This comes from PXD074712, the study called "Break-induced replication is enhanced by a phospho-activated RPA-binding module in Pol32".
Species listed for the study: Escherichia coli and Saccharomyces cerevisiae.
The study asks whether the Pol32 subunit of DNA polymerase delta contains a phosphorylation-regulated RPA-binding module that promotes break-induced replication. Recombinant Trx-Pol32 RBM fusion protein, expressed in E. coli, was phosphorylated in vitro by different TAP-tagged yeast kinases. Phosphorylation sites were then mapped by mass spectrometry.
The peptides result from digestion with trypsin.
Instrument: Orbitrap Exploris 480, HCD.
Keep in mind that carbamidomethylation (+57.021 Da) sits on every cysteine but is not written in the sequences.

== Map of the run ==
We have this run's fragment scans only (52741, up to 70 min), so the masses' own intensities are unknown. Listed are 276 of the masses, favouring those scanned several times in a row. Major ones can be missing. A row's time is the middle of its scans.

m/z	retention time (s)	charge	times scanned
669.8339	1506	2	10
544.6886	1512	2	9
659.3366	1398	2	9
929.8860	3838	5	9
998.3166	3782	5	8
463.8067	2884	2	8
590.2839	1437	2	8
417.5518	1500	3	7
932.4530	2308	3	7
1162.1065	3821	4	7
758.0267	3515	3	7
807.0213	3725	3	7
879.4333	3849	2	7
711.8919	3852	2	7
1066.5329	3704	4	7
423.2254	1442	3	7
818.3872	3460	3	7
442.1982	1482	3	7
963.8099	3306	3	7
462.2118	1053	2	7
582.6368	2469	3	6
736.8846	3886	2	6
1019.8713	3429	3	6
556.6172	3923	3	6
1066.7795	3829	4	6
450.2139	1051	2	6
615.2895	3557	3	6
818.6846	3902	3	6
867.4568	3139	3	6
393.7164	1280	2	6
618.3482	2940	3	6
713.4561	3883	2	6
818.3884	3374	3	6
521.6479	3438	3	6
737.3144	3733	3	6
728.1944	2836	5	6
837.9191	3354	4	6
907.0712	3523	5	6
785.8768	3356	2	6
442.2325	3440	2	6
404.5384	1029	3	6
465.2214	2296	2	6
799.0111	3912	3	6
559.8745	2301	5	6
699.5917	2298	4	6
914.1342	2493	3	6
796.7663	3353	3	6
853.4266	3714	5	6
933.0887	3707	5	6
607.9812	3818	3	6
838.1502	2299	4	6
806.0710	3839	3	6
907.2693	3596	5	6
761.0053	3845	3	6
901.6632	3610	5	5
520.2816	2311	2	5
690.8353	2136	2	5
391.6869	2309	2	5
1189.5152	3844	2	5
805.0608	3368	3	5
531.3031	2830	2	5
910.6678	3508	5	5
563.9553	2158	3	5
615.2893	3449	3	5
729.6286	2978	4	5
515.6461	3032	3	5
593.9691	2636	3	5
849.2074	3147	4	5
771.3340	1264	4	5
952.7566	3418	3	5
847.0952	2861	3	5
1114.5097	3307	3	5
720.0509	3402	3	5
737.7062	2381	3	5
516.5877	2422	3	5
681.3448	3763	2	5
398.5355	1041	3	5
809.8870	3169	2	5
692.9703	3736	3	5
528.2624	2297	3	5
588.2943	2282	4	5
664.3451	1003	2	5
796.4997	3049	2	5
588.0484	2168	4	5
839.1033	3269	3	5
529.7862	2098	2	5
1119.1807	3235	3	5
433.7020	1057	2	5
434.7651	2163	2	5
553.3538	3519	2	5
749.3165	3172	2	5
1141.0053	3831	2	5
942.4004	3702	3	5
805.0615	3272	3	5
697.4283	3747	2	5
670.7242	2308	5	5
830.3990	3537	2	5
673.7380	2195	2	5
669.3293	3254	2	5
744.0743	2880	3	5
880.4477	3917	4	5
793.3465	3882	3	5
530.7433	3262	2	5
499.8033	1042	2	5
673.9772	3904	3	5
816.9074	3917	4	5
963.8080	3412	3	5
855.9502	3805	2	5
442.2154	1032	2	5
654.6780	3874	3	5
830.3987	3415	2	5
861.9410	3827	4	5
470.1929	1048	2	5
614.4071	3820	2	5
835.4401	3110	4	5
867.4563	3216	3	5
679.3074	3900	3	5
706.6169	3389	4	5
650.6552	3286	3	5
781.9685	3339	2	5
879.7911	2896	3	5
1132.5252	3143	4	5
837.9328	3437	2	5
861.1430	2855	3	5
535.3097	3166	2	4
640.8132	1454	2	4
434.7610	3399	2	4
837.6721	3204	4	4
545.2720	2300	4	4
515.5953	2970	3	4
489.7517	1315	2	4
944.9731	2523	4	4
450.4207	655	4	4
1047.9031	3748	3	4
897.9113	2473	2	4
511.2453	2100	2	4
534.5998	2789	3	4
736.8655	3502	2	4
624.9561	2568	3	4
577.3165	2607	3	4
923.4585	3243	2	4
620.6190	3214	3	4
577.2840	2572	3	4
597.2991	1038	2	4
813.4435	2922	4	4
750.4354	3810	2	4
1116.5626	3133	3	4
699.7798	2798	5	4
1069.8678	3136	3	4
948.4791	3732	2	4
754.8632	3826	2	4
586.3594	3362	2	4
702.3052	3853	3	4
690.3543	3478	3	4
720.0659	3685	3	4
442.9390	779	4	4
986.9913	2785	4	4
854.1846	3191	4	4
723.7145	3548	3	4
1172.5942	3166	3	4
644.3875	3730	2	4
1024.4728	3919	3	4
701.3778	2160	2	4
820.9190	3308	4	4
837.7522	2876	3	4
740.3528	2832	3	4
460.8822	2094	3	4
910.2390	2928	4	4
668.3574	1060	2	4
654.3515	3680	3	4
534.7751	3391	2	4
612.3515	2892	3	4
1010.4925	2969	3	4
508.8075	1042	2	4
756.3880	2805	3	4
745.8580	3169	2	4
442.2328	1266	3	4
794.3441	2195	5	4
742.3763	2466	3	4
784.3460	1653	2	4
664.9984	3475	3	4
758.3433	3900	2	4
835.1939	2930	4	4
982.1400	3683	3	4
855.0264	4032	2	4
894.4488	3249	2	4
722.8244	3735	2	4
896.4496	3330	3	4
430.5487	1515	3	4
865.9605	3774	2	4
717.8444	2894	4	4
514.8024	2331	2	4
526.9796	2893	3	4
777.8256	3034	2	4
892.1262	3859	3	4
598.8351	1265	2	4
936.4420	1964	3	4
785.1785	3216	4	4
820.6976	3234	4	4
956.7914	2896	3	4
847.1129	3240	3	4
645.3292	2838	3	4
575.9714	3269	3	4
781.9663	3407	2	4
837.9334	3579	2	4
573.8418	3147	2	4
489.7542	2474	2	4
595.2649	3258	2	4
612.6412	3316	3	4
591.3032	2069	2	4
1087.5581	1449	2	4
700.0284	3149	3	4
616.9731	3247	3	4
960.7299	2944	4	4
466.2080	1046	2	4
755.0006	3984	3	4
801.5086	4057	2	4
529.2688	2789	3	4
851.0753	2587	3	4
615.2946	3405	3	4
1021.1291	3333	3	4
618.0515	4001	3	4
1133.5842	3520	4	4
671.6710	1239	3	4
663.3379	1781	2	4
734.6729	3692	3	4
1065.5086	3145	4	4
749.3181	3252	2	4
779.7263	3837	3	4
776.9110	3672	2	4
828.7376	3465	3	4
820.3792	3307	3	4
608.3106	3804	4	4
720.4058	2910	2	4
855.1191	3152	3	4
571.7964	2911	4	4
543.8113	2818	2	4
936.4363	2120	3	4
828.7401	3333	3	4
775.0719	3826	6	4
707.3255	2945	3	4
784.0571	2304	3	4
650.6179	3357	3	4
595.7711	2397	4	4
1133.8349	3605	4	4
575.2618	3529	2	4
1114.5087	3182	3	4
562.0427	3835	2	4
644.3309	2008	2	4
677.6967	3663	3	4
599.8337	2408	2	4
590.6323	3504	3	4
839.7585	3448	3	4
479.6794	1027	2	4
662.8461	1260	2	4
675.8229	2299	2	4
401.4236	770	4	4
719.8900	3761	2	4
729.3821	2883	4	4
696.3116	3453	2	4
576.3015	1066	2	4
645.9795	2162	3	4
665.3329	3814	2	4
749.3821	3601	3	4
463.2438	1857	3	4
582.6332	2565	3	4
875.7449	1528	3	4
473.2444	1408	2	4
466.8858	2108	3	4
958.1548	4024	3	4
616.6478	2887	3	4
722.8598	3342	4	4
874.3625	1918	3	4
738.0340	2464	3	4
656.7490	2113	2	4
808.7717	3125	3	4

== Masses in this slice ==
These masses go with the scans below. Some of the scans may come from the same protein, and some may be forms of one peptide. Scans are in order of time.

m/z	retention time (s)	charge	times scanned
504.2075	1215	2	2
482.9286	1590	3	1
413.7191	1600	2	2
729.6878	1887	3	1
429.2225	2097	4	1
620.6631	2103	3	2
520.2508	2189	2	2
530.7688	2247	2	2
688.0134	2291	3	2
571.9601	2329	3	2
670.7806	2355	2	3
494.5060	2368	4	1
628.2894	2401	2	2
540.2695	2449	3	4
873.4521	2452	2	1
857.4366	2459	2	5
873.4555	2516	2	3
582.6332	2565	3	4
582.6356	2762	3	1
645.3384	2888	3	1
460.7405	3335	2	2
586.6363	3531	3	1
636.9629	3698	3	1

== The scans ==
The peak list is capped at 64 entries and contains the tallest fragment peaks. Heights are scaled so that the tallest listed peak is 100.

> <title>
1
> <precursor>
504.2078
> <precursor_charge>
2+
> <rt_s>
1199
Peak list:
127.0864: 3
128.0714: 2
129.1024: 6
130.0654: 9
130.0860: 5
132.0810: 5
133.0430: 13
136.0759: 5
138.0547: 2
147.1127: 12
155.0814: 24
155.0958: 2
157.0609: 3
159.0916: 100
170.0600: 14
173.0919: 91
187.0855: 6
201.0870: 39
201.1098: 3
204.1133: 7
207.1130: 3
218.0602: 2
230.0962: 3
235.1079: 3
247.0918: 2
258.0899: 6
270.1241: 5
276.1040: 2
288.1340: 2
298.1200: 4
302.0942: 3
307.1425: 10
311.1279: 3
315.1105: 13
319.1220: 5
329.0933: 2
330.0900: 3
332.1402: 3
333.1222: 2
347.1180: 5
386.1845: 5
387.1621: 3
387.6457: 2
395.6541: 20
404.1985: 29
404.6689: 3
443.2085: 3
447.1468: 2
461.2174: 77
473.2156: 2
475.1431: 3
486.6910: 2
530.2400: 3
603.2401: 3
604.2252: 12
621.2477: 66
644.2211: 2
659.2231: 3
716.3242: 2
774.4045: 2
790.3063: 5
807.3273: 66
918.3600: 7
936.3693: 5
Sequence: AEWCGPCK
ID confidence: almost certain
Runners-up: none close
From: Thioredoxin 1 (trxA, P0AA27)
Fragment annotation: y1+ = 147.1127; y2+ = 307.1425; y3+ = 404.1985; y4+ = 461.2174; y5+ = 621.2477; y5++ = 311.1279; y6+ = 807.3273; y7+ = 936.3693; b2+ = 201.0870; b3+ = 387.1621; y1-H2O+ = 129.1024; y1-NH3+ = 130.0860; y3-H2O+ = 386.1845; y4-H2O+ = 443.2085; y6-NH3+ = 790.3063; y6-NH3++ = 395.6541; y7-H2O+ = 918.3600; a2+ = 173.0919; internal GP-CO = 127.0864; internal GP = 155.0814; internal CG = 218.0602; internal PC-CO = 230.0962; internal PC = 258.0899; internal CGP = 315.1105; internal WC-CO = 319.1220; internal WC = 347.1180; internal CGPC = 475.1431; C(cam) immonium = 133.0430; W immonium = 159.0916

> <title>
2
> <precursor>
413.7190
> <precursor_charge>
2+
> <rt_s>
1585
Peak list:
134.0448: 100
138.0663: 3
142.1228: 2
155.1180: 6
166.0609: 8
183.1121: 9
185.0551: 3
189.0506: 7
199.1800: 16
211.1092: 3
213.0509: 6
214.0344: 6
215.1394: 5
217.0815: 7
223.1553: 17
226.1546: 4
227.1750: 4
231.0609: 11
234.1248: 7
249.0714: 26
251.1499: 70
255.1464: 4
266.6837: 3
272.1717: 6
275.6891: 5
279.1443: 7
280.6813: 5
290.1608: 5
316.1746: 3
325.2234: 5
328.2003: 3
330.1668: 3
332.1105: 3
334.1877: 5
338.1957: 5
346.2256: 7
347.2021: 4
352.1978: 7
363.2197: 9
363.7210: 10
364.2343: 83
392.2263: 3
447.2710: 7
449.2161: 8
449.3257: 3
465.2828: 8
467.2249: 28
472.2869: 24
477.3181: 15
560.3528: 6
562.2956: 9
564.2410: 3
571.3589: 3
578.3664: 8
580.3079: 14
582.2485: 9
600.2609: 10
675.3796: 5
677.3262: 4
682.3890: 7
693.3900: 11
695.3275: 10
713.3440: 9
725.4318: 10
Sequence: IIHLTDD
ID confidence: almost certain
Runners-up: none close
From: Thioredoxin 1 (trxA, P0AA27)
Fragment annotation: y1+ = 134.0448; y2+ = 249.0714; y5+ = 600.2609; y6+ = 713.3440; b2+ = 227.1750; b3+ = 364.2343; b4+ = 477.3181; b5+ = 578.3664; b6+ = 693.3900; b6++ = 347.2021; y2-H2O+ = 231.0609; y3-H2O+ = 332.1105; y5-H2O+ = 582.2485; b3-H2O+ = 346.2256; b5-H2O+ = 560.3528; b5-H2O++ = 280.6813; b6-H2O+ = 675.3796; b6-H2O++ = 338.1957; a2+ = 199.1800; a4+ = 449.3257; internal LT = 215.1394; internal TD = 217.0815; internal IH-CO = 223.1553; internal IH = 251.1499; internal LTD = 330.1668; internal HLT-H2O = 334.1877; internal HLT = 352.1978; internal IHLT = 465.2828; internal HLTD = 467.2249

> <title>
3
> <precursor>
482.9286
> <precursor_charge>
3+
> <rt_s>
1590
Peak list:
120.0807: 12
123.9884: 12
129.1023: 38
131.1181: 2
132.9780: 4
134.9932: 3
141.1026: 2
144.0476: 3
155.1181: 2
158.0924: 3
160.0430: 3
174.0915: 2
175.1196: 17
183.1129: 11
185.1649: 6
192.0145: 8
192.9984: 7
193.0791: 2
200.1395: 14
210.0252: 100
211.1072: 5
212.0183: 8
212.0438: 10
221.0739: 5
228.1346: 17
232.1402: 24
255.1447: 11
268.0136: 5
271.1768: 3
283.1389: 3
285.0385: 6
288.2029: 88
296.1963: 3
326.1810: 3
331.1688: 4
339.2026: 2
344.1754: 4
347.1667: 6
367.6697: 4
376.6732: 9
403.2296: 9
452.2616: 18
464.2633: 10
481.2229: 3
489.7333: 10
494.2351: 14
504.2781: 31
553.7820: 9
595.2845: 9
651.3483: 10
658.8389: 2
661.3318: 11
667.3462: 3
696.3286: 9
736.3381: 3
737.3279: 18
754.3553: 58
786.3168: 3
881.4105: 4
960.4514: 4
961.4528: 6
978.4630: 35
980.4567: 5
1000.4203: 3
Sequence: LNIKPGQTTFDGR
ID confidence: almost certain
Runners-up: none close
From: NADH-quinone oxidoreductase subunit E (nuoE, P0AFD1)
Fragment annotation: y1+ = 175.1196; y2+ = 232.1402; y3+ = 347.1667; y4+ = 494.2351; y5+ = 595.2845; y6+ = 696.3286; y8+ = 881.4105; y9+ = 978.4630; y9++ = 489.7333; y10++ = 553.7820; y12++ = 667.3462; b2+ = 228.1346; y1-NH3+ = 158.0924; y9-H2O+ = 960.4514; y9-NH3++ = 481.2229; y12-NH3++ = 658.8389; b2-NH3+ = 211.1072; a2+ = 200.1395; internal PGQ = 283.1389; F immonium = 120.0807

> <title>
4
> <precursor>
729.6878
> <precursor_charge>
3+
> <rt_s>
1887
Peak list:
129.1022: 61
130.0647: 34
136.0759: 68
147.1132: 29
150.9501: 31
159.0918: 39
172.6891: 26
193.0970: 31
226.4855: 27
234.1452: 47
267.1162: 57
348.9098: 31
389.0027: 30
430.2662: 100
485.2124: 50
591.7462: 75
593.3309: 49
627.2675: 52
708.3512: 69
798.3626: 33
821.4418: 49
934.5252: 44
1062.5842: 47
Sequence: MYQHHNWQGALLDYPVSK
ID confidence: almost certain
Runners-up: none close
From: Oxaloacetate tautomerase YcgM (ycgM, P76004)
Fragment annotation: y1+ = 147.1132; y2+ = 234.1452; y4+ = 430.2662; y5+ = 593.3309; y6+ = 708.3512; y7+ = 821.4418; y8+ = 934.5252; y10+ = 1062.5842; b9++ = 591.7462; b10++ = 627.2675; y1-H2O+ = 129.1022; a2+ = 267.1162; Y immonium = 136.0759; W immonium = 159.0918

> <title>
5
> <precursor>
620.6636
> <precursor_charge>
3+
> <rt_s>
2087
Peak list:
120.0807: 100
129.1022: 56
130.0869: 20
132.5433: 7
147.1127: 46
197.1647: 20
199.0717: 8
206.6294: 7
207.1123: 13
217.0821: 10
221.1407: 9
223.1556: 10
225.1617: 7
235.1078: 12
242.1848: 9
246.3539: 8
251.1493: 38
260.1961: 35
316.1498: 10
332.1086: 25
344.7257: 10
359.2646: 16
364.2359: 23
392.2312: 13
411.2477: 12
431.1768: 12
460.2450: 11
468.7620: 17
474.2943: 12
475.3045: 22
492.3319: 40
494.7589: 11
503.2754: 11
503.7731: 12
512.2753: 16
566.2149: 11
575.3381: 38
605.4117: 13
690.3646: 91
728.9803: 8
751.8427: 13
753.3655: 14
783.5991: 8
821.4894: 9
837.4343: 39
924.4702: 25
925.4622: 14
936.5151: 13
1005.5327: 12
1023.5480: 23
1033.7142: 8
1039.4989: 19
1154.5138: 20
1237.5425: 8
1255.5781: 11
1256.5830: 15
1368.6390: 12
Sequence: KIIHLTDDSFDTDVLK
ID confidence: almost certain
Runners-up: none close
From: Thioredoxin 1 (trxA, P0AA27)
Fragment annotation: y1+ = 147.1127; y2+ = 260.1961; y3+ = 359.2646; y4+ = 474.2943; y5+ = 575.3381; y6+ = 690.3646; y7+ = 837.4343; y8+ = 924.4702; y9+ = 1039.4989; y10+ = 1154.5138; y11+ = 1255.5781; y12+ = 1368.6390; y13++ = 753.3655; b2+ = 242.1848; b4+ = 492.3319; b5+ = 605.4117; b7+ = 821.4894; b7++ = 411.2477; b8+ = 936.5151; b8++ = 468.7620; b9+ = 1023.5480; b9++ = 512.2753; y1-H2O+ = 129.1022; y1-NH3+ = 130.0869; y11-H2O+ = 1237.5425; b2-NH3+ = 225.1617; b4-NH3+ = 475.3045; b6-H2O++ = 344.7257; b8-NH3++ = 460.2450; b9-H2O+ = 1005.5327; b9-H2O++ = 503.2754; b9-NH3++ = 503.7731; internal TD-H2O = 199.0717; internal SF-CO = 207.1123; internal TD = 217.0821; internal IH-CO = 223.1556; internal SF = 235.1078; internal IH = 251.1493; internal TDV = 316.1498; internal TDD = 332.1086; internal IIH = 364.2359; internal DTDV = 431.1768; F immonium = 120.0807; y11+ iso1 = 1256.5830

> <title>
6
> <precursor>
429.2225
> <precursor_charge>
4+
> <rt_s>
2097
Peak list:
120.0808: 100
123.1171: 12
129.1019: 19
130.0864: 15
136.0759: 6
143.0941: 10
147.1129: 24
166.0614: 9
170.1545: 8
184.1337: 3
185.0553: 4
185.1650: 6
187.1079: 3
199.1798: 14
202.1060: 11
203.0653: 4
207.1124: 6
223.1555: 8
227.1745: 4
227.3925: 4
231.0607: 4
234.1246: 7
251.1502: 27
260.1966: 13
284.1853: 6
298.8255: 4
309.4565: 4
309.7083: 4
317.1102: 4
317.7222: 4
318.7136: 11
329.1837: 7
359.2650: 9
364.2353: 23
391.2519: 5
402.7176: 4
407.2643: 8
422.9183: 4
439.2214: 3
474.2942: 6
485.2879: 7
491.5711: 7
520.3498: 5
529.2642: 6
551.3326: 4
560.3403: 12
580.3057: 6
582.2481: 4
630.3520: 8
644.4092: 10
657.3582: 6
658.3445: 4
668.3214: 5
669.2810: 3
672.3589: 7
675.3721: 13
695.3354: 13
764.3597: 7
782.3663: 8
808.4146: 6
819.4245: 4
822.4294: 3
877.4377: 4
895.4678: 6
Sequence: IIHLTDDSFDT[Dehydrated]DVLK
ID confidence: about even
Runners-up: IIHLTDDSFD[Dehydrated]TDVLK [less likely]; IIHLTDDS[Dehydrated]FDTDVLK [less likely]
From: Thioredoxin 1 (trxA, P0AA27), if the peptide is right
Fragment annotation for the first candidate: y1+ = 147.1129; y2+ = 260.1966; y3+ = 359.2650; y4+ = 474.2942; y6+ = 672.3589; y7+ = 819.4245; b2+ = 227.1745; b3+ = 364.2353; b7+ = 808.4146; b8+ = 895.4678; y1-H2O+ = 129.1019; y1-NH3+ = 130.0864; b6-H2O+ = 675.3721; b8-H2O+ = 877.4377; b8-H2O++ = 439.2214; a2+ = 199.1798; internal DS-H2O = 185.0553; internal DS = 203.0653; internal IH-CO = 223.1555; internal DD = 231.0607; internal IH = 251.1502; F immonium = 120.0808

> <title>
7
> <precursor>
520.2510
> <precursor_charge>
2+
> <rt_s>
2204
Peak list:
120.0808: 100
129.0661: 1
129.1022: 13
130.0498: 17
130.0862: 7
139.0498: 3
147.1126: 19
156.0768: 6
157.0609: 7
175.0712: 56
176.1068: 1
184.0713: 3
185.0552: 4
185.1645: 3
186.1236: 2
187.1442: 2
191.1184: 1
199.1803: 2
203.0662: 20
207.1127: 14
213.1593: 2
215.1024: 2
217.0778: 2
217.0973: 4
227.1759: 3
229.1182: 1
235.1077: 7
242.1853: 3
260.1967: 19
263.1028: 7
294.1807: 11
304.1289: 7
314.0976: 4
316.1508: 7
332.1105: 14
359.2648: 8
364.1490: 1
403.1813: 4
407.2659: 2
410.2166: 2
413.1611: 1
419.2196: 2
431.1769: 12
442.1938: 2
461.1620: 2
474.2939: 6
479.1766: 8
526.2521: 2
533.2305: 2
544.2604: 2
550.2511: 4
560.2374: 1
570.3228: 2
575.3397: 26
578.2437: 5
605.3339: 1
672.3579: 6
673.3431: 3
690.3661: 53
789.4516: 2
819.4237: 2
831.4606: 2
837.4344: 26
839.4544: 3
Relative to scan 5, this peptide measures about 820.48 Da lighter. Shared peaks include scan 5's y1+, y2+, y3+, y4+, y5+, y6+ and y7+. Shifted by that mass: scan 5's b9+ to 203.0662 (b2+ here).
Sequence: DSFDTDVLK
ID confidence: almost certain
Runners-up: none close
From: Thioredoxin 1 (trxA, P0AA27)
Fragment annotation: y1+ = 147.1126; y2+ = 260.1967; y3+ = 359.2648; y4+ = 474.2939; y5+ = 575.3397; y6+ = 690.3661; y7+ = 837.4344; y7++ = 419.2196; b2+ = 203.0662; y1-H2O+ = 129.1022; y1-NH3+ = 130.0862; y2-H2O+ = 242.1853; y6-H2O+ = 672.3579; y6-NH3+ = 673.3431; y7-H2O+ = 819.4237; y7-H2O++ = 410.2166; b2-H2O+ = 185.0552; a2+ = 175.0712; internal VL-CO = 185.1645; internal SF-CO = 207.1127; internal VL = 213.1593; internal DV = 215.1024; internal SF-H2O = 217.0973; internal SF = 235.1077; internal FD = 263.1028; internal DTD-H2O = 314.0976; internal TDV = 316.1508; internal DTD = 332.1105; internal FDT = 364.1490; internal DTDV = 431.1769; internal FDTD = 479.1766; F immonium = 120.0808

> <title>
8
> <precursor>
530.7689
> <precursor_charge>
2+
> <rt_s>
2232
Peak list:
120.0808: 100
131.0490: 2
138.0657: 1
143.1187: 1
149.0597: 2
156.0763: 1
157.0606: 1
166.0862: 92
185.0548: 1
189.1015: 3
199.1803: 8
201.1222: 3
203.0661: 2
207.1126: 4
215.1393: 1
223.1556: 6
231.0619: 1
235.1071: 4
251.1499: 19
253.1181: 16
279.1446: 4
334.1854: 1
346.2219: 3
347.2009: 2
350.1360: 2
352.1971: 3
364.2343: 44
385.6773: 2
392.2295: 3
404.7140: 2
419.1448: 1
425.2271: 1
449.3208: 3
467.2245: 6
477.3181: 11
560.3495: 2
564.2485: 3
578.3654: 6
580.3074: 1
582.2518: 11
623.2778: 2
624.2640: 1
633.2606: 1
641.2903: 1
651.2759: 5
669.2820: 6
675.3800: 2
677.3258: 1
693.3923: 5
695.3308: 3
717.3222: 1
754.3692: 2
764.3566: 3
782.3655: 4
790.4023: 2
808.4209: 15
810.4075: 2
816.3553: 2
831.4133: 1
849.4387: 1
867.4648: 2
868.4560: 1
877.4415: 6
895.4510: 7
Relative to scan 2, this peptide measures about 234.10 Da heavier. Shared peaks include that scan's b3+, b4+, b5+, b6+ and b6++.
Sequence: IIHLTDDSF
ID confidence: almost certain
Runners-up: none close
From: Thioredoxin 1 (trxA, P0AA27)
Fragment annotation: y1+ = 166.0862; y2+ = 253.1181; b3+ = 364.2343; b4+ = 477.3181; b5+ = 578.3654; b6+ = 693.3923; b6++ = 347.2009; b7+ = 808.4209; b7++ = 404.7140; b8+ = 895.4510; y2-H2O+ = 235.1071; y3-H2O+ = 350.1360; y7-H2O+ = 816.3553; b3-H2O+ = 346.2219; b5-H2O+ = 560.3495; b6-H2O+ = 675.3800; b7-H2O+ = 790.4023; b8-H2O+ = 877.4415; a2+ = 199.1803; a4+ = 449.3208; internal DS-H2O = 185.0548; internal DS = 203.0661; internal LT = 215.1393; internal IH-CO = 223.1556; internal DD = 231.0619; internal IH = 251.1499; internal HLT-H2O = 334.1854; internal HLT = 352.1971; internal HLTD = 467.2245; F immonium = 120.0808

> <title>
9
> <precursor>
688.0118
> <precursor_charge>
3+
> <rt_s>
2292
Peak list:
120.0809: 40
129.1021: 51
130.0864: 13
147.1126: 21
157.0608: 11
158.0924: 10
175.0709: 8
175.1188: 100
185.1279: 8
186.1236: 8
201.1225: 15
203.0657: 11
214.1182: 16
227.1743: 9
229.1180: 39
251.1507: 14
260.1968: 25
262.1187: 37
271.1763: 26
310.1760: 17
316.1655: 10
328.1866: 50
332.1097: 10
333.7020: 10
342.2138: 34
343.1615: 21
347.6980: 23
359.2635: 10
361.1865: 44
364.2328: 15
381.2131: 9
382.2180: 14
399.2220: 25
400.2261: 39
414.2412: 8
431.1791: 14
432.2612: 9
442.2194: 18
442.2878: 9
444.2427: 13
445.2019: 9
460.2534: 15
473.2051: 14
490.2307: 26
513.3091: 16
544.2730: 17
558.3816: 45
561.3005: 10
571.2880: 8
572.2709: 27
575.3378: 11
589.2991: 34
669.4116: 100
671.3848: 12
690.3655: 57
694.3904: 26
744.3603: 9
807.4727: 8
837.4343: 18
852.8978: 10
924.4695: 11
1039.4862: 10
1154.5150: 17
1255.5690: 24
Relative to scan 5, this peptide measures about 202.04 Da heavier. The peaks in common include scan 5's y3+, y5+, y6+, y7+, y8+, y9+, y10+ and y11+. Moved by the same mass: scan 5's b4+ to 694.3904 (b6+ here), b5+ to 807.4727 (b7+ here).
Sequence: SDKIIHLTDDSFDTDVLK
ID confidence: highly likely
Runners-up: none close
From: Thioredoxin 1 (trxA, P0AA27)
Fragment annotation: y1+ = 147.1126; y2+ = 260.1968; y3+ = 359.2635; y5+ = 575.3378; y6+ = 690.3655; y7+ = 837.4343; y8+ = 924.4695; y9+ = 1039.4862; y10+ = 1154.5150; y11+ = 1255.5690; b2+ = 203.0657; b4+ = 444.2427; b6+ = 694.3904; b6++ = 347.6980; b7+ = 807.4727; b13++ = 744.3603; y1-H2O+ = 129.1021; y1-NH3+ = 130.0864; a2+ = 175.0709; internal DVL = 328.1866; internal TDD = 332.1097; internal IIH = 364.2328; internal DTDV = 431.1791; F immonium = 120.0809

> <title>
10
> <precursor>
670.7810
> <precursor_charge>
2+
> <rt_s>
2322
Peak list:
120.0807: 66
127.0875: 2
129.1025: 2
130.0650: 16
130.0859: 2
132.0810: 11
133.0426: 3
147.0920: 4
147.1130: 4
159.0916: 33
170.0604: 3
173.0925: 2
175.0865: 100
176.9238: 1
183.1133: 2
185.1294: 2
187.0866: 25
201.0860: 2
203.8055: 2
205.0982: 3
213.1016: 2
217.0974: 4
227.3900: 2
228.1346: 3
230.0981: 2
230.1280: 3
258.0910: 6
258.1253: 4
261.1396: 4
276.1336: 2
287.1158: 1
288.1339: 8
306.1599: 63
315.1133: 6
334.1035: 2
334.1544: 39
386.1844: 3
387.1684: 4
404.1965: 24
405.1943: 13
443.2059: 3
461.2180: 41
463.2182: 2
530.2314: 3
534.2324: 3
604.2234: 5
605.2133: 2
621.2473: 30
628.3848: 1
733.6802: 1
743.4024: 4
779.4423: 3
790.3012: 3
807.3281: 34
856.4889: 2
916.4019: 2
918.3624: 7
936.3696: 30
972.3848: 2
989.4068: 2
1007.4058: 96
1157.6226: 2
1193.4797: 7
Relative to scan 1, the neutral mass is about 333.15 Da heavier. Shared peaks include that scan's y1+, y3+, y4+, y5+, y6+ and y7+. Moved by the same mass: that scan's b2+ to 534.2324 (b4+ here).
Sequence: FWAEWCGPCK
ID confidence: almost certain
Runners-up: none close
From: Thioredoxin 1 (trxA, P0AA27)
Fragment annotation: y1+ = 147.1130; y3+ = 404.1965; y4+ = 461.2180; y5+ = 621.2473; y6+ = 807.3281; y7+ = 936.3696; y8+ = 1007.4058; y9+ = 1193.4797; b2+ = 334.1544; b3+ = 405.1943; b4+ = 534.2324; y1-H2O+ = 129.1025; y1-NH3+ = 130.0859; y3-H2O+ = 386.1844; y3-NH3+ = 387.1684; y4-H2O+ = 443.2059; y5-NH3+ = 604.2234; y6-NH3+ = 790.3012; y7-H2O+ = 918.3624; a2+ = 306.1599; internal AE-CO = 173.0925; internal AE = 201.0860; internal WA-CO = 230.1280; internal PC = 258.0910; internal WA = 258.1253; internal CGP = 315.1133; F immonium = 120.0807; C(cam) immonium = 133.0426; W immonium = 159.0916

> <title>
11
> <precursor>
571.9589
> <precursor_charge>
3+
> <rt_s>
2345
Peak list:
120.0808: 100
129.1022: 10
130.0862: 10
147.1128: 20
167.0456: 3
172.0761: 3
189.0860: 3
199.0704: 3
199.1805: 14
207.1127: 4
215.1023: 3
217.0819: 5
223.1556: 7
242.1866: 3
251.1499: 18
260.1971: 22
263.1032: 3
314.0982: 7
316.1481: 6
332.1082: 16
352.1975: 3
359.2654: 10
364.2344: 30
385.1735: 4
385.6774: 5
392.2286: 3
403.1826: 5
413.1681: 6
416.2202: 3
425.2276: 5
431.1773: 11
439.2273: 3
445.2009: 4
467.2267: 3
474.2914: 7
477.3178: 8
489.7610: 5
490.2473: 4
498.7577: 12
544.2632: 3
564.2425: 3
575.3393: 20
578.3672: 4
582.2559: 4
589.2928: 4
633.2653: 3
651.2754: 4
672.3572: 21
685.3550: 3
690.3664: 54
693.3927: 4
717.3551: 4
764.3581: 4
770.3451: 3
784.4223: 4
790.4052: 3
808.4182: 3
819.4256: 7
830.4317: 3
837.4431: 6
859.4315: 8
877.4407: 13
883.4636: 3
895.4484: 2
Sequence: unassigned

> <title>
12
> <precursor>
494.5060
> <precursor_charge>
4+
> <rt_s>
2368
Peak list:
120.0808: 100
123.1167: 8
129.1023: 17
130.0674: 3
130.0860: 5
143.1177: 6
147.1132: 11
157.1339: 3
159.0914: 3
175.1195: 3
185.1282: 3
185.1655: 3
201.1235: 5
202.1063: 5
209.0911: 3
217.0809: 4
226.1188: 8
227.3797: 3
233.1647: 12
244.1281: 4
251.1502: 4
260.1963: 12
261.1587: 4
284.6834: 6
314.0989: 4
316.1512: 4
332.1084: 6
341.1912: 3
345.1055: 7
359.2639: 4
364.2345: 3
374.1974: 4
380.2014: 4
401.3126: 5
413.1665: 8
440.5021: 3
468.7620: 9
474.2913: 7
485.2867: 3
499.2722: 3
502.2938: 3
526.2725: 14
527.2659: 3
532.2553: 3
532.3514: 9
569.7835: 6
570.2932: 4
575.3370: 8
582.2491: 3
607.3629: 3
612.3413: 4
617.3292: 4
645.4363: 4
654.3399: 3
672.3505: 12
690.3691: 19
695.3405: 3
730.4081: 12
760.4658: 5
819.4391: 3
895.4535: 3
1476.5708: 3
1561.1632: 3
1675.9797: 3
Compared with scan 9, the neutral mass is about 87.02 Da lighter. Shared peaks include scan 9's y1+, y2+, y3+, y5+ and y6+. Shifted by that mass: that scan's b6+ to 607.3629 (b5+ here).
Sequence: DKIIHLTDDSFDTDVLK
ID confidence: almost certain
Runners-up: none close
From: Thioredoxin 1 (trxA, P0AA27)
Fragment annotation: y1+ = 147.1132; y2+ = 260.1963; y3+ = 359.2639; y4+ = 474.2913; y5+ = 575.3370; y6+ = 690.3691; b2+ = 244.1281; b5+ = 607.3629; b8++ = 468.7620; b9++ = 526.2725; b10++ = 569.7835; b10+++ = 380.2014; y1-H2O+ = 129.1023; y1-NH3+ = 130.0860; y6-H2O+ = 672.3505; y7-H2O+ = 819.4391; b2-H2O+ = 226.1188; internal TD = 217.0809; internal IH = 251.1502; internal TDD-H2O = 314.0989; internal TDV = 316.1512; internal TDD = 332.1084; internal IIH = 364.2345; F immonium = 120.0808

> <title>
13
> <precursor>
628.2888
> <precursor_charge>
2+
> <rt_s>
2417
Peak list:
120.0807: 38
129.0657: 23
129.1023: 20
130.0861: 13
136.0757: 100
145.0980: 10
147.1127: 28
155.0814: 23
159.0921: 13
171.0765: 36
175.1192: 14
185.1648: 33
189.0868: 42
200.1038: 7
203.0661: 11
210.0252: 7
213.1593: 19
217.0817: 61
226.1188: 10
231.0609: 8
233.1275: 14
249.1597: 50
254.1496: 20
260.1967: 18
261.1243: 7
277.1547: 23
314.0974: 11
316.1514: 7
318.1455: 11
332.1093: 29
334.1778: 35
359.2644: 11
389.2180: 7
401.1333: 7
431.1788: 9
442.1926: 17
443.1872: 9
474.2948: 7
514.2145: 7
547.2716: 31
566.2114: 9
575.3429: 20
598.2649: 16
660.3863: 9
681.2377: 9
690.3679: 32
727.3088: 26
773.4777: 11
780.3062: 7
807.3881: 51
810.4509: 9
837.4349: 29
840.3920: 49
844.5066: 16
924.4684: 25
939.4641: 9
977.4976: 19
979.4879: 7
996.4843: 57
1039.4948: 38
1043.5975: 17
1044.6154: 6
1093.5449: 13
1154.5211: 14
Compared with scan 7, the neutral mass is about 216.08 Da heavier. Shared peaks include scan 7's y1+, y2+, y3+, y4+, y5+, y6+ and y7+.
Sequence: TDDSFDTDVLK
ID confidence: almost certain
Runners-up: none close
From: Thioredoxin 1 (trxA, P0AA27)
Fragment annotation: y1+ = 147.1127; y2+ = 260.1967; y3+ = 359.2644; y4+ = 474.2948; y5+ = 575.3429; y6+ = 690.3679; y7+ = 837.4349; y8+ = 924.4684; y9+ = 1039.4948; y10+ = 1154.5211; b2+ = 217.0817; b3+ = 332.1093; b5+ = 566.2114; b6+ = 681.2377; y1-H2O+ = 129.1023; y1-NH3+ = 130.0861; b3-H2O+ = 314.0974; b4-H2O+ = 401.1333; a2+ = 189.0868; internal TDV = 316.1514; internal DTDV = 431.1788; F immonium = 120.0807

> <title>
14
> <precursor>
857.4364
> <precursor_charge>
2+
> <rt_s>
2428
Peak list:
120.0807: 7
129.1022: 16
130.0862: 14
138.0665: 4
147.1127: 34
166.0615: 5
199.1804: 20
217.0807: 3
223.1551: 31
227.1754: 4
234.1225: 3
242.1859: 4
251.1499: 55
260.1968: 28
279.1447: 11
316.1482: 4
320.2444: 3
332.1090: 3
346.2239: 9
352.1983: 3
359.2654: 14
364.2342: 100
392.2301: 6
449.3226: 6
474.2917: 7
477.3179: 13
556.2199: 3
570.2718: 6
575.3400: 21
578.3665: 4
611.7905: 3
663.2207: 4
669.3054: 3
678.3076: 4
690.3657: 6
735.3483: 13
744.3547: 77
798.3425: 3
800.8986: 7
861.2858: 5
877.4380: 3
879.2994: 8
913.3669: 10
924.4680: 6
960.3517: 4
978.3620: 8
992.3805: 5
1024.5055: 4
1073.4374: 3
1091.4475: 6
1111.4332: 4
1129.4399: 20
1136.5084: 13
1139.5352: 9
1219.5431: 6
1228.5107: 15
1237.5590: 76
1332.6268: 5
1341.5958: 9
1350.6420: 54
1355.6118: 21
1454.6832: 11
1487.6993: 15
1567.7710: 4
Sequence: IIHLTD[Dehydrated]DSFDTDVLK
ID confidence: about even
Runners-up: IIHLTDD[Dehydrated]SFDTDVLK [about even]
From: Thioredoxin 1 (trxA, P0AA27)
Fragment annotation for the first candidate: y1+ = 147.1127; y2+ = 260.1968; y3+ = 359.2654; y4+ = 474.2917; y5+ = 575.3400; y6+ = 690.3657; y8+ = 924.4680; y10+ = 1136.5084; y11+ = 1237.5590; y12+ = 1350.6420; y13+ = 1487.6993; y13++ = 744.3547; y14++ = 800.8986; b2+ = 227.1754; b3+ = 364.2342; b4+ = 477.3179; b5+ = 578.3665; b8+ = 877.4380; b9+ = 1024.5055; b10+ = 1139.5352; b10++ = 570.2718; b12+ = 1355.6118; b12++ = 678.3076; b13+ = 1454.6832; b14+ = 1567.7710; y1-H2O+ = 129.1022; y1-NH3+ = 130.0862; y2-H2O+ = 242.1859; y11-H2O+ = 1219.5431; y12-H2O+ = 1332.6268; y13-H2O++ = 735.3483; b3-H2O+ = 346.2239; b11-H2O++ = 611.7905; b12-H2O++ = 669.3054; a2+ = 199.1804; a4+ = 449.3226; internal DT = 217.0807; internal IH-CO = 223.1551; internal IH = 251.1499; internal TDV = 316.1482; internal DTD = 332.1090; internal HLT = 352.1983; F immonium = 120.0807

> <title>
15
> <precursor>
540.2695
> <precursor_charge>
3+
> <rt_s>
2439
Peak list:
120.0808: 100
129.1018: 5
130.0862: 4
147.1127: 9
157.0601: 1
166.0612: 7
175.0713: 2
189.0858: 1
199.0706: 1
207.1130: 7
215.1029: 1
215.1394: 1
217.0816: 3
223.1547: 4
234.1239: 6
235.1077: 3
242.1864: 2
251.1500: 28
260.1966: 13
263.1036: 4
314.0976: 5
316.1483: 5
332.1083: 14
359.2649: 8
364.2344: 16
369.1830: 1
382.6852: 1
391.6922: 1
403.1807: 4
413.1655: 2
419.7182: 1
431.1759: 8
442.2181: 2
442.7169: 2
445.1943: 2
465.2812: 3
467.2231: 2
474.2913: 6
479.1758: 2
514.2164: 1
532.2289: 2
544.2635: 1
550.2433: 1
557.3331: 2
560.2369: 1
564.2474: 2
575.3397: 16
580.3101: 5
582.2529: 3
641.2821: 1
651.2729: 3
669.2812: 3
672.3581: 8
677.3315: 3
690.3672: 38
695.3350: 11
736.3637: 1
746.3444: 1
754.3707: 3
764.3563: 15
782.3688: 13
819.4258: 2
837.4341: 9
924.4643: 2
Relative to scan 5, this peptide measures about 241.18 Da lighter. Recurring here: that scan's y1+, y2+, y3+, y4+, y5+, y6+, y7+ and y8+. Shifted by that mass: scan 5's b4+ to 251.1500 (b2+ here), b5+ to 364.2344 (b3+ here), b7+ to 580.3101 (b5+ here), b8+ to 695.3350 (b6+ here), b9+ to 782.3688 (b7+ here).
Sequence: IHLTDDSFDTDVLK
ID confidence: almost certain
Runners-up: none close
From: Thioredoxin 1 (trxA, P0AA27)
Fragment annotation: y1+ = 147.1127; y2+ = 260.1966; y3+ = 359.2649; y4+ = 474.2913; y5+ = 575.3397; y6+ = 690.3672; y7+ = 837.4341; y8+ = 924.4643; b2+ = 251.1500; b3+ = 364.2344; b4+ = 465.2812; b5+ = 580.3101; b6+ = 695.3350; b7+ = 782.3688; y1-H2O+ = 129.1018; y1-NH3+ = 130.0862; y2-H2O+ = 242.1864; y5-H2O+ = 557.3331; y6-H2O+ = 672.3581; y7-H2O+ = 819.4258; b6-H2O+ = 677.3315; b7-H2O+ = 764.3563; b7-H2O++ = 382.6852; b10-H2O++ = 564.2474; a2+ = 223.1547; a7+ = 754.3707; internal TD-CO = 189.0858; internal TD-H2O = 199.0706; internal SF-CO = 207.1130; internal DV = 215.1029; internal LT = 215.1394; internal TD = 217.0816; internal SF = 235.1077; internal FD = 263.1036; internal TDD-H2O = 314.0976; internal TDV = 316.1483; internal TDD = 332.1083; internal DTDV = 431.1759; internal LTDD = 445.1943; internal HLTD = 467.2231; internal FDTD = 479.1758; F immonium = 120.0808

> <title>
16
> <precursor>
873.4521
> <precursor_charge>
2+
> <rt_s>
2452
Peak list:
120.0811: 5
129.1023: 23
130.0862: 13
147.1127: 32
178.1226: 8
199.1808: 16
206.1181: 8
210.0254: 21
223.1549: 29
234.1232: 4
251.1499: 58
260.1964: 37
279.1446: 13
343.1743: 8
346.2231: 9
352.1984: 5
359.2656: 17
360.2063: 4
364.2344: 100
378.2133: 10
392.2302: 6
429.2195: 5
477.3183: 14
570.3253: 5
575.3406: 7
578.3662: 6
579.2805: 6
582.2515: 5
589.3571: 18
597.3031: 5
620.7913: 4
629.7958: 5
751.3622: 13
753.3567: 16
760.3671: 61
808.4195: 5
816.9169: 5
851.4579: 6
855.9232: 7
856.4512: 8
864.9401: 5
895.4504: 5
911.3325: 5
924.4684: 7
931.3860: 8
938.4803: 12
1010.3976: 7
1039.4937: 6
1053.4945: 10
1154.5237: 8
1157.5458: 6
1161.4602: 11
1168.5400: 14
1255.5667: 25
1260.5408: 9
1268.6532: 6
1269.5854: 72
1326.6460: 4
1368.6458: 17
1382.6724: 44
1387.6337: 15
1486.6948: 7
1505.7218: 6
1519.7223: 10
Sequence: none found

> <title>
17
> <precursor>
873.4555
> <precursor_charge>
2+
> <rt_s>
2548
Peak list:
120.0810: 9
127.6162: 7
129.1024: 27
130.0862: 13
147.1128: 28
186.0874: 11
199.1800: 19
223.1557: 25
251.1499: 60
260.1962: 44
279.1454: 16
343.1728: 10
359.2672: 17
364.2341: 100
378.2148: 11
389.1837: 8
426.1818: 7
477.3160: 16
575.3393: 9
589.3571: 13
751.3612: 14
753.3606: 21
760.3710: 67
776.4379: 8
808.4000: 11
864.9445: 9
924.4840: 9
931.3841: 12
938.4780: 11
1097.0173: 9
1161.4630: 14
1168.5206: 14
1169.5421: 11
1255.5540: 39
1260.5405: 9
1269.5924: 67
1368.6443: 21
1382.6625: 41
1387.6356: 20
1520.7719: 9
Sequence: not identified

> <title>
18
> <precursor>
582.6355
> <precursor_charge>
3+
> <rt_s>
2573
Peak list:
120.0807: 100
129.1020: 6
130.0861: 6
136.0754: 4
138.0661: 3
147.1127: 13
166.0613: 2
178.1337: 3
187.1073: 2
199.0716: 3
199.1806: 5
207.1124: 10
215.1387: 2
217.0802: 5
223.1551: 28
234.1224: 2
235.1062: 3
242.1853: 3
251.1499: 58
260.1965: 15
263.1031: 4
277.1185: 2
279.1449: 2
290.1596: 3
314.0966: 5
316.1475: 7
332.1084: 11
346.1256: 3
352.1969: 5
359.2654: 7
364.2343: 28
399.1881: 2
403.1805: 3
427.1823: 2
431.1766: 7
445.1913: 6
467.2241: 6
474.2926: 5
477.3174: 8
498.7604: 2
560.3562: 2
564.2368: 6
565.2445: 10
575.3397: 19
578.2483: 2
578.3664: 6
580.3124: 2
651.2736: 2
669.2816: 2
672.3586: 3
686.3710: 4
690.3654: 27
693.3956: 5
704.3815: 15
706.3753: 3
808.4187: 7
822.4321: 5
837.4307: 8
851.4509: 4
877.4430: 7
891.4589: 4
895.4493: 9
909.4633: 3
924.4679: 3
Sequence: unknown

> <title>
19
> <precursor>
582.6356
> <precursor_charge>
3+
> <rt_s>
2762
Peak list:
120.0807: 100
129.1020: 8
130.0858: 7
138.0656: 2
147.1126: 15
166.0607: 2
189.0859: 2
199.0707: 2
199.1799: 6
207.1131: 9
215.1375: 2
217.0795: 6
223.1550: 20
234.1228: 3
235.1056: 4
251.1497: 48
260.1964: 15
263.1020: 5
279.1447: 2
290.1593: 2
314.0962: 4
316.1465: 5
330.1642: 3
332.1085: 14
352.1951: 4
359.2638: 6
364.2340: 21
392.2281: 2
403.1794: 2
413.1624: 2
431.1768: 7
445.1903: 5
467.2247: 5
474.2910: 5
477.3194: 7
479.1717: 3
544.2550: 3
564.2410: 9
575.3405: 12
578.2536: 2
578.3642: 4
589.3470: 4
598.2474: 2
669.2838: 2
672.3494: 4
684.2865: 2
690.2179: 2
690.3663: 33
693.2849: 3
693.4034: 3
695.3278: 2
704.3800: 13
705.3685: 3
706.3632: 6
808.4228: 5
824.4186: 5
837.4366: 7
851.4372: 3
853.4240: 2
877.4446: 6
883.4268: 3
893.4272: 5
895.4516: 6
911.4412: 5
Sequence: no confident match

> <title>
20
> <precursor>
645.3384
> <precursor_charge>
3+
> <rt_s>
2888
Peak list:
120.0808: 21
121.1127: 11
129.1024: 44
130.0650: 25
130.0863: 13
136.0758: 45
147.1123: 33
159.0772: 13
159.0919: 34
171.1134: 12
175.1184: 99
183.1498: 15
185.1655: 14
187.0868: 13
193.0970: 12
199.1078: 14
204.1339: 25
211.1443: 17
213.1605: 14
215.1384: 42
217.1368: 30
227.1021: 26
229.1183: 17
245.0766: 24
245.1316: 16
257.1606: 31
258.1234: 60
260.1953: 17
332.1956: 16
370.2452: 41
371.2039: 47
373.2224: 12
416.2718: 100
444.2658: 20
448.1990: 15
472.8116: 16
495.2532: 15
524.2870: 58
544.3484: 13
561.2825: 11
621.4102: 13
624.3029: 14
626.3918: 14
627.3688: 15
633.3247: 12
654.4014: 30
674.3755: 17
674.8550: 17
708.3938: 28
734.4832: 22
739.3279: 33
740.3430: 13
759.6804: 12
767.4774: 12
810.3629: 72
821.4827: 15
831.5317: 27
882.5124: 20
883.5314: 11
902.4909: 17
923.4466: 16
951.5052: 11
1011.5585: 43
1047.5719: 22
Sequence: KMIAPILDEIADEYQGK
ID confidence: almost certain
Runners-up: none close
From: Thioredoxin 1 (trxA, P0AA27)
Fragment annotation: y1+ = 147.1123; y2+ = 204.1339; y3+ = 332.1956; y4+ = 495.2532; y5+ = 624.3029; y6+ = 739.3279; y7+ = 810.3629; y8+ = 923.4466; b3+ = 373.2224; b4+ = 444.2658; b6+ = 654.4014; b7+ = 767.4774; b8+ = 882.5124; b9+ = 1011.5585; y1-H2O+ = 129.1024; y1-NH3+ = 130.0863; b5-NH3+ = 524.2870; a4+ = 416.2718; Y immonium = 136.0758

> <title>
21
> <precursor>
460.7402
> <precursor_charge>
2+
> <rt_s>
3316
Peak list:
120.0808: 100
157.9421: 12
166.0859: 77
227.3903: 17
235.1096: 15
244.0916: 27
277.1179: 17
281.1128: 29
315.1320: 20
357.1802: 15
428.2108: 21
Sequence: ADGAILVDF
ID confidence: almost certain
Runners-up: none close
From: Thioredoxin 1 (trxA, P0AA27)
Fragment annotation: y1+ = 166.0859; y2+ = 281.1128; b3+ = 244.0916; b4+ = 315.1320; b5+ = 428.2108; F immonium = 120.0808

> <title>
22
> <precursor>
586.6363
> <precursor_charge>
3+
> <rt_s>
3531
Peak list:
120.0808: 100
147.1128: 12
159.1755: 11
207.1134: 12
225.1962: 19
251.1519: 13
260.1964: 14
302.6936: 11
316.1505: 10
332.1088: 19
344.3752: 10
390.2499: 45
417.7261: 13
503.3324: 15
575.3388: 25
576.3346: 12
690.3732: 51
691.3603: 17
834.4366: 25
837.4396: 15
Relative to scan 5, the neutral mass is about 102.08 Da lighter. The peaks in common include scan 5's y1+, y2+, y5+, y6+ and y7+. Shifted by that mass, divided by the ion's charge: scan 5's b4+ to 390.2499 (b3+ here), b5+ to 503.3324 (b4+ here), b8+ to 834.4366 (b7+ here), b8++ to 417.7261 (b7++ here).
Sequence: [Delta:H(2)C(2)]-IIHLTDDSFDTDVLK
ID confidence: highly likely
Runners-up: none close
From: Thioredoxin 1 (trxA, P0AA27)
Fragment annotation: y1+ = 147.1128; y2+ = 260.1964; y5+ = 575.3388; y6+ = 690.3732; y7+ = 837.4396; b3+ = 390.2499; b4+ = 503.3324; b5++ = 302.6936; b7+ = 834.4366; b7++ = 417.7261; a2+ = 225.1962; internal IH = 251.1519; internal TDV = 316.1505; internal TDD = 332.1088; F immonium = 120.0808

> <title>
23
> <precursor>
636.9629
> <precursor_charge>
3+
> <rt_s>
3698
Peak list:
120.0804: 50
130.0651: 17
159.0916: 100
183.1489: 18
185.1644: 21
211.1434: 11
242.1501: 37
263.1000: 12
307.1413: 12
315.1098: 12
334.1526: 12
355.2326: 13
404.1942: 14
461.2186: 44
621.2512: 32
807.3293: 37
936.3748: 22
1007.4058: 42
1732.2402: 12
Against scan 10, this peptide measures about 568.32 Da heavier. The peaks in common include scan 10's y3+, y4+, y5+, y6+, y7+ and y8+.
Sequence: GAILVDFWAEWCGPCK
ID confidence: almost certain
Runners-up: none close
From: Thioredoxin 1 (trxA, P0AA27)
Fragment annotation: y2+ = 307.1413; y3+ = 404.1942; y4+ = 461.2186; y5+ = 621.2512; y6+ = 807.3293; y7+ = 936.3748; y8+ = 1007.4058; b3+ = 242.1501; b4+ = 355.2326; internal CGP = 315.1098; internal FW = 334.1526; F immonium = 120.0804; W immonium = 159.0916

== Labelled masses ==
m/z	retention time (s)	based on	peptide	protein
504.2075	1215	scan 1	AEWCGPCK	trxA
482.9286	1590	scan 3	LNIKPGQTTFDGR	nuoE
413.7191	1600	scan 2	IIHLTDD	trxA
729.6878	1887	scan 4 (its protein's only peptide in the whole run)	MYQHHNWQGALLDYPVSK	ycgM (rests on one peptide)
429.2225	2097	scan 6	IIHLTDDSFDT[Dehydrated]DVLK (only a guess)	trxA, if the peptide is right
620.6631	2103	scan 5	KIIHLTDDSFDTDVLK	trxA
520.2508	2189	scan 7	DSFDTDVLK	trxA
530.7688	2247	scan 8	IIHLTDDSF	trxA
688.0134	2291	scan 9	SDKIIHLTDDSFDTDVLK	trxA
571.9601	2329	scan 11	not assigned	-
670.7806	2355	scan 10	FWAEWCGPCK	trxA
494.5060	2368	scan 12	DKIIHLTDDSFDTDVLK	trxA
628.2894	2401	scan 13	TDDSFDTDVLK	trxA
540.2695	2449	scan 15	IHLTDDSFDTDVLK	trxA
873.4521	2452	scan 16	not assigned	-
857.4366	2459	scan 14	IIHLTD[Dehydrated]DSFDTDVLK (site uncertain)	trxA
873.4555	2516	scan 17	not assigned	-
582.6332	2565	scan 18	not assigned	-
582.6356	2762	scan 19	not assigned	-
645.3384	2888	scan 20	KMIAPILDEIADEYQGK	trxA
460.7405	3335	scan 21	ADGAILVDF	trxA
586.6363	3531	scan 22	[Delta:H(2)C(2)]-IIHLTDDSFDTDVLK	trxA
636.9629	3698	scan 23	GAILVDFWAEWCGPCK	trxA

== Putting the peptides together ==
- Scans 1, 2, 5, 7, 8, 9, 10, 12, 13, 14, 15, 20, 21, 22 and 23: 14 peptides of Thioredoxin 1 (trxA, P0AA27). These scans cover residues 2-53 of its 109 residues. Scan 6 may belong here too.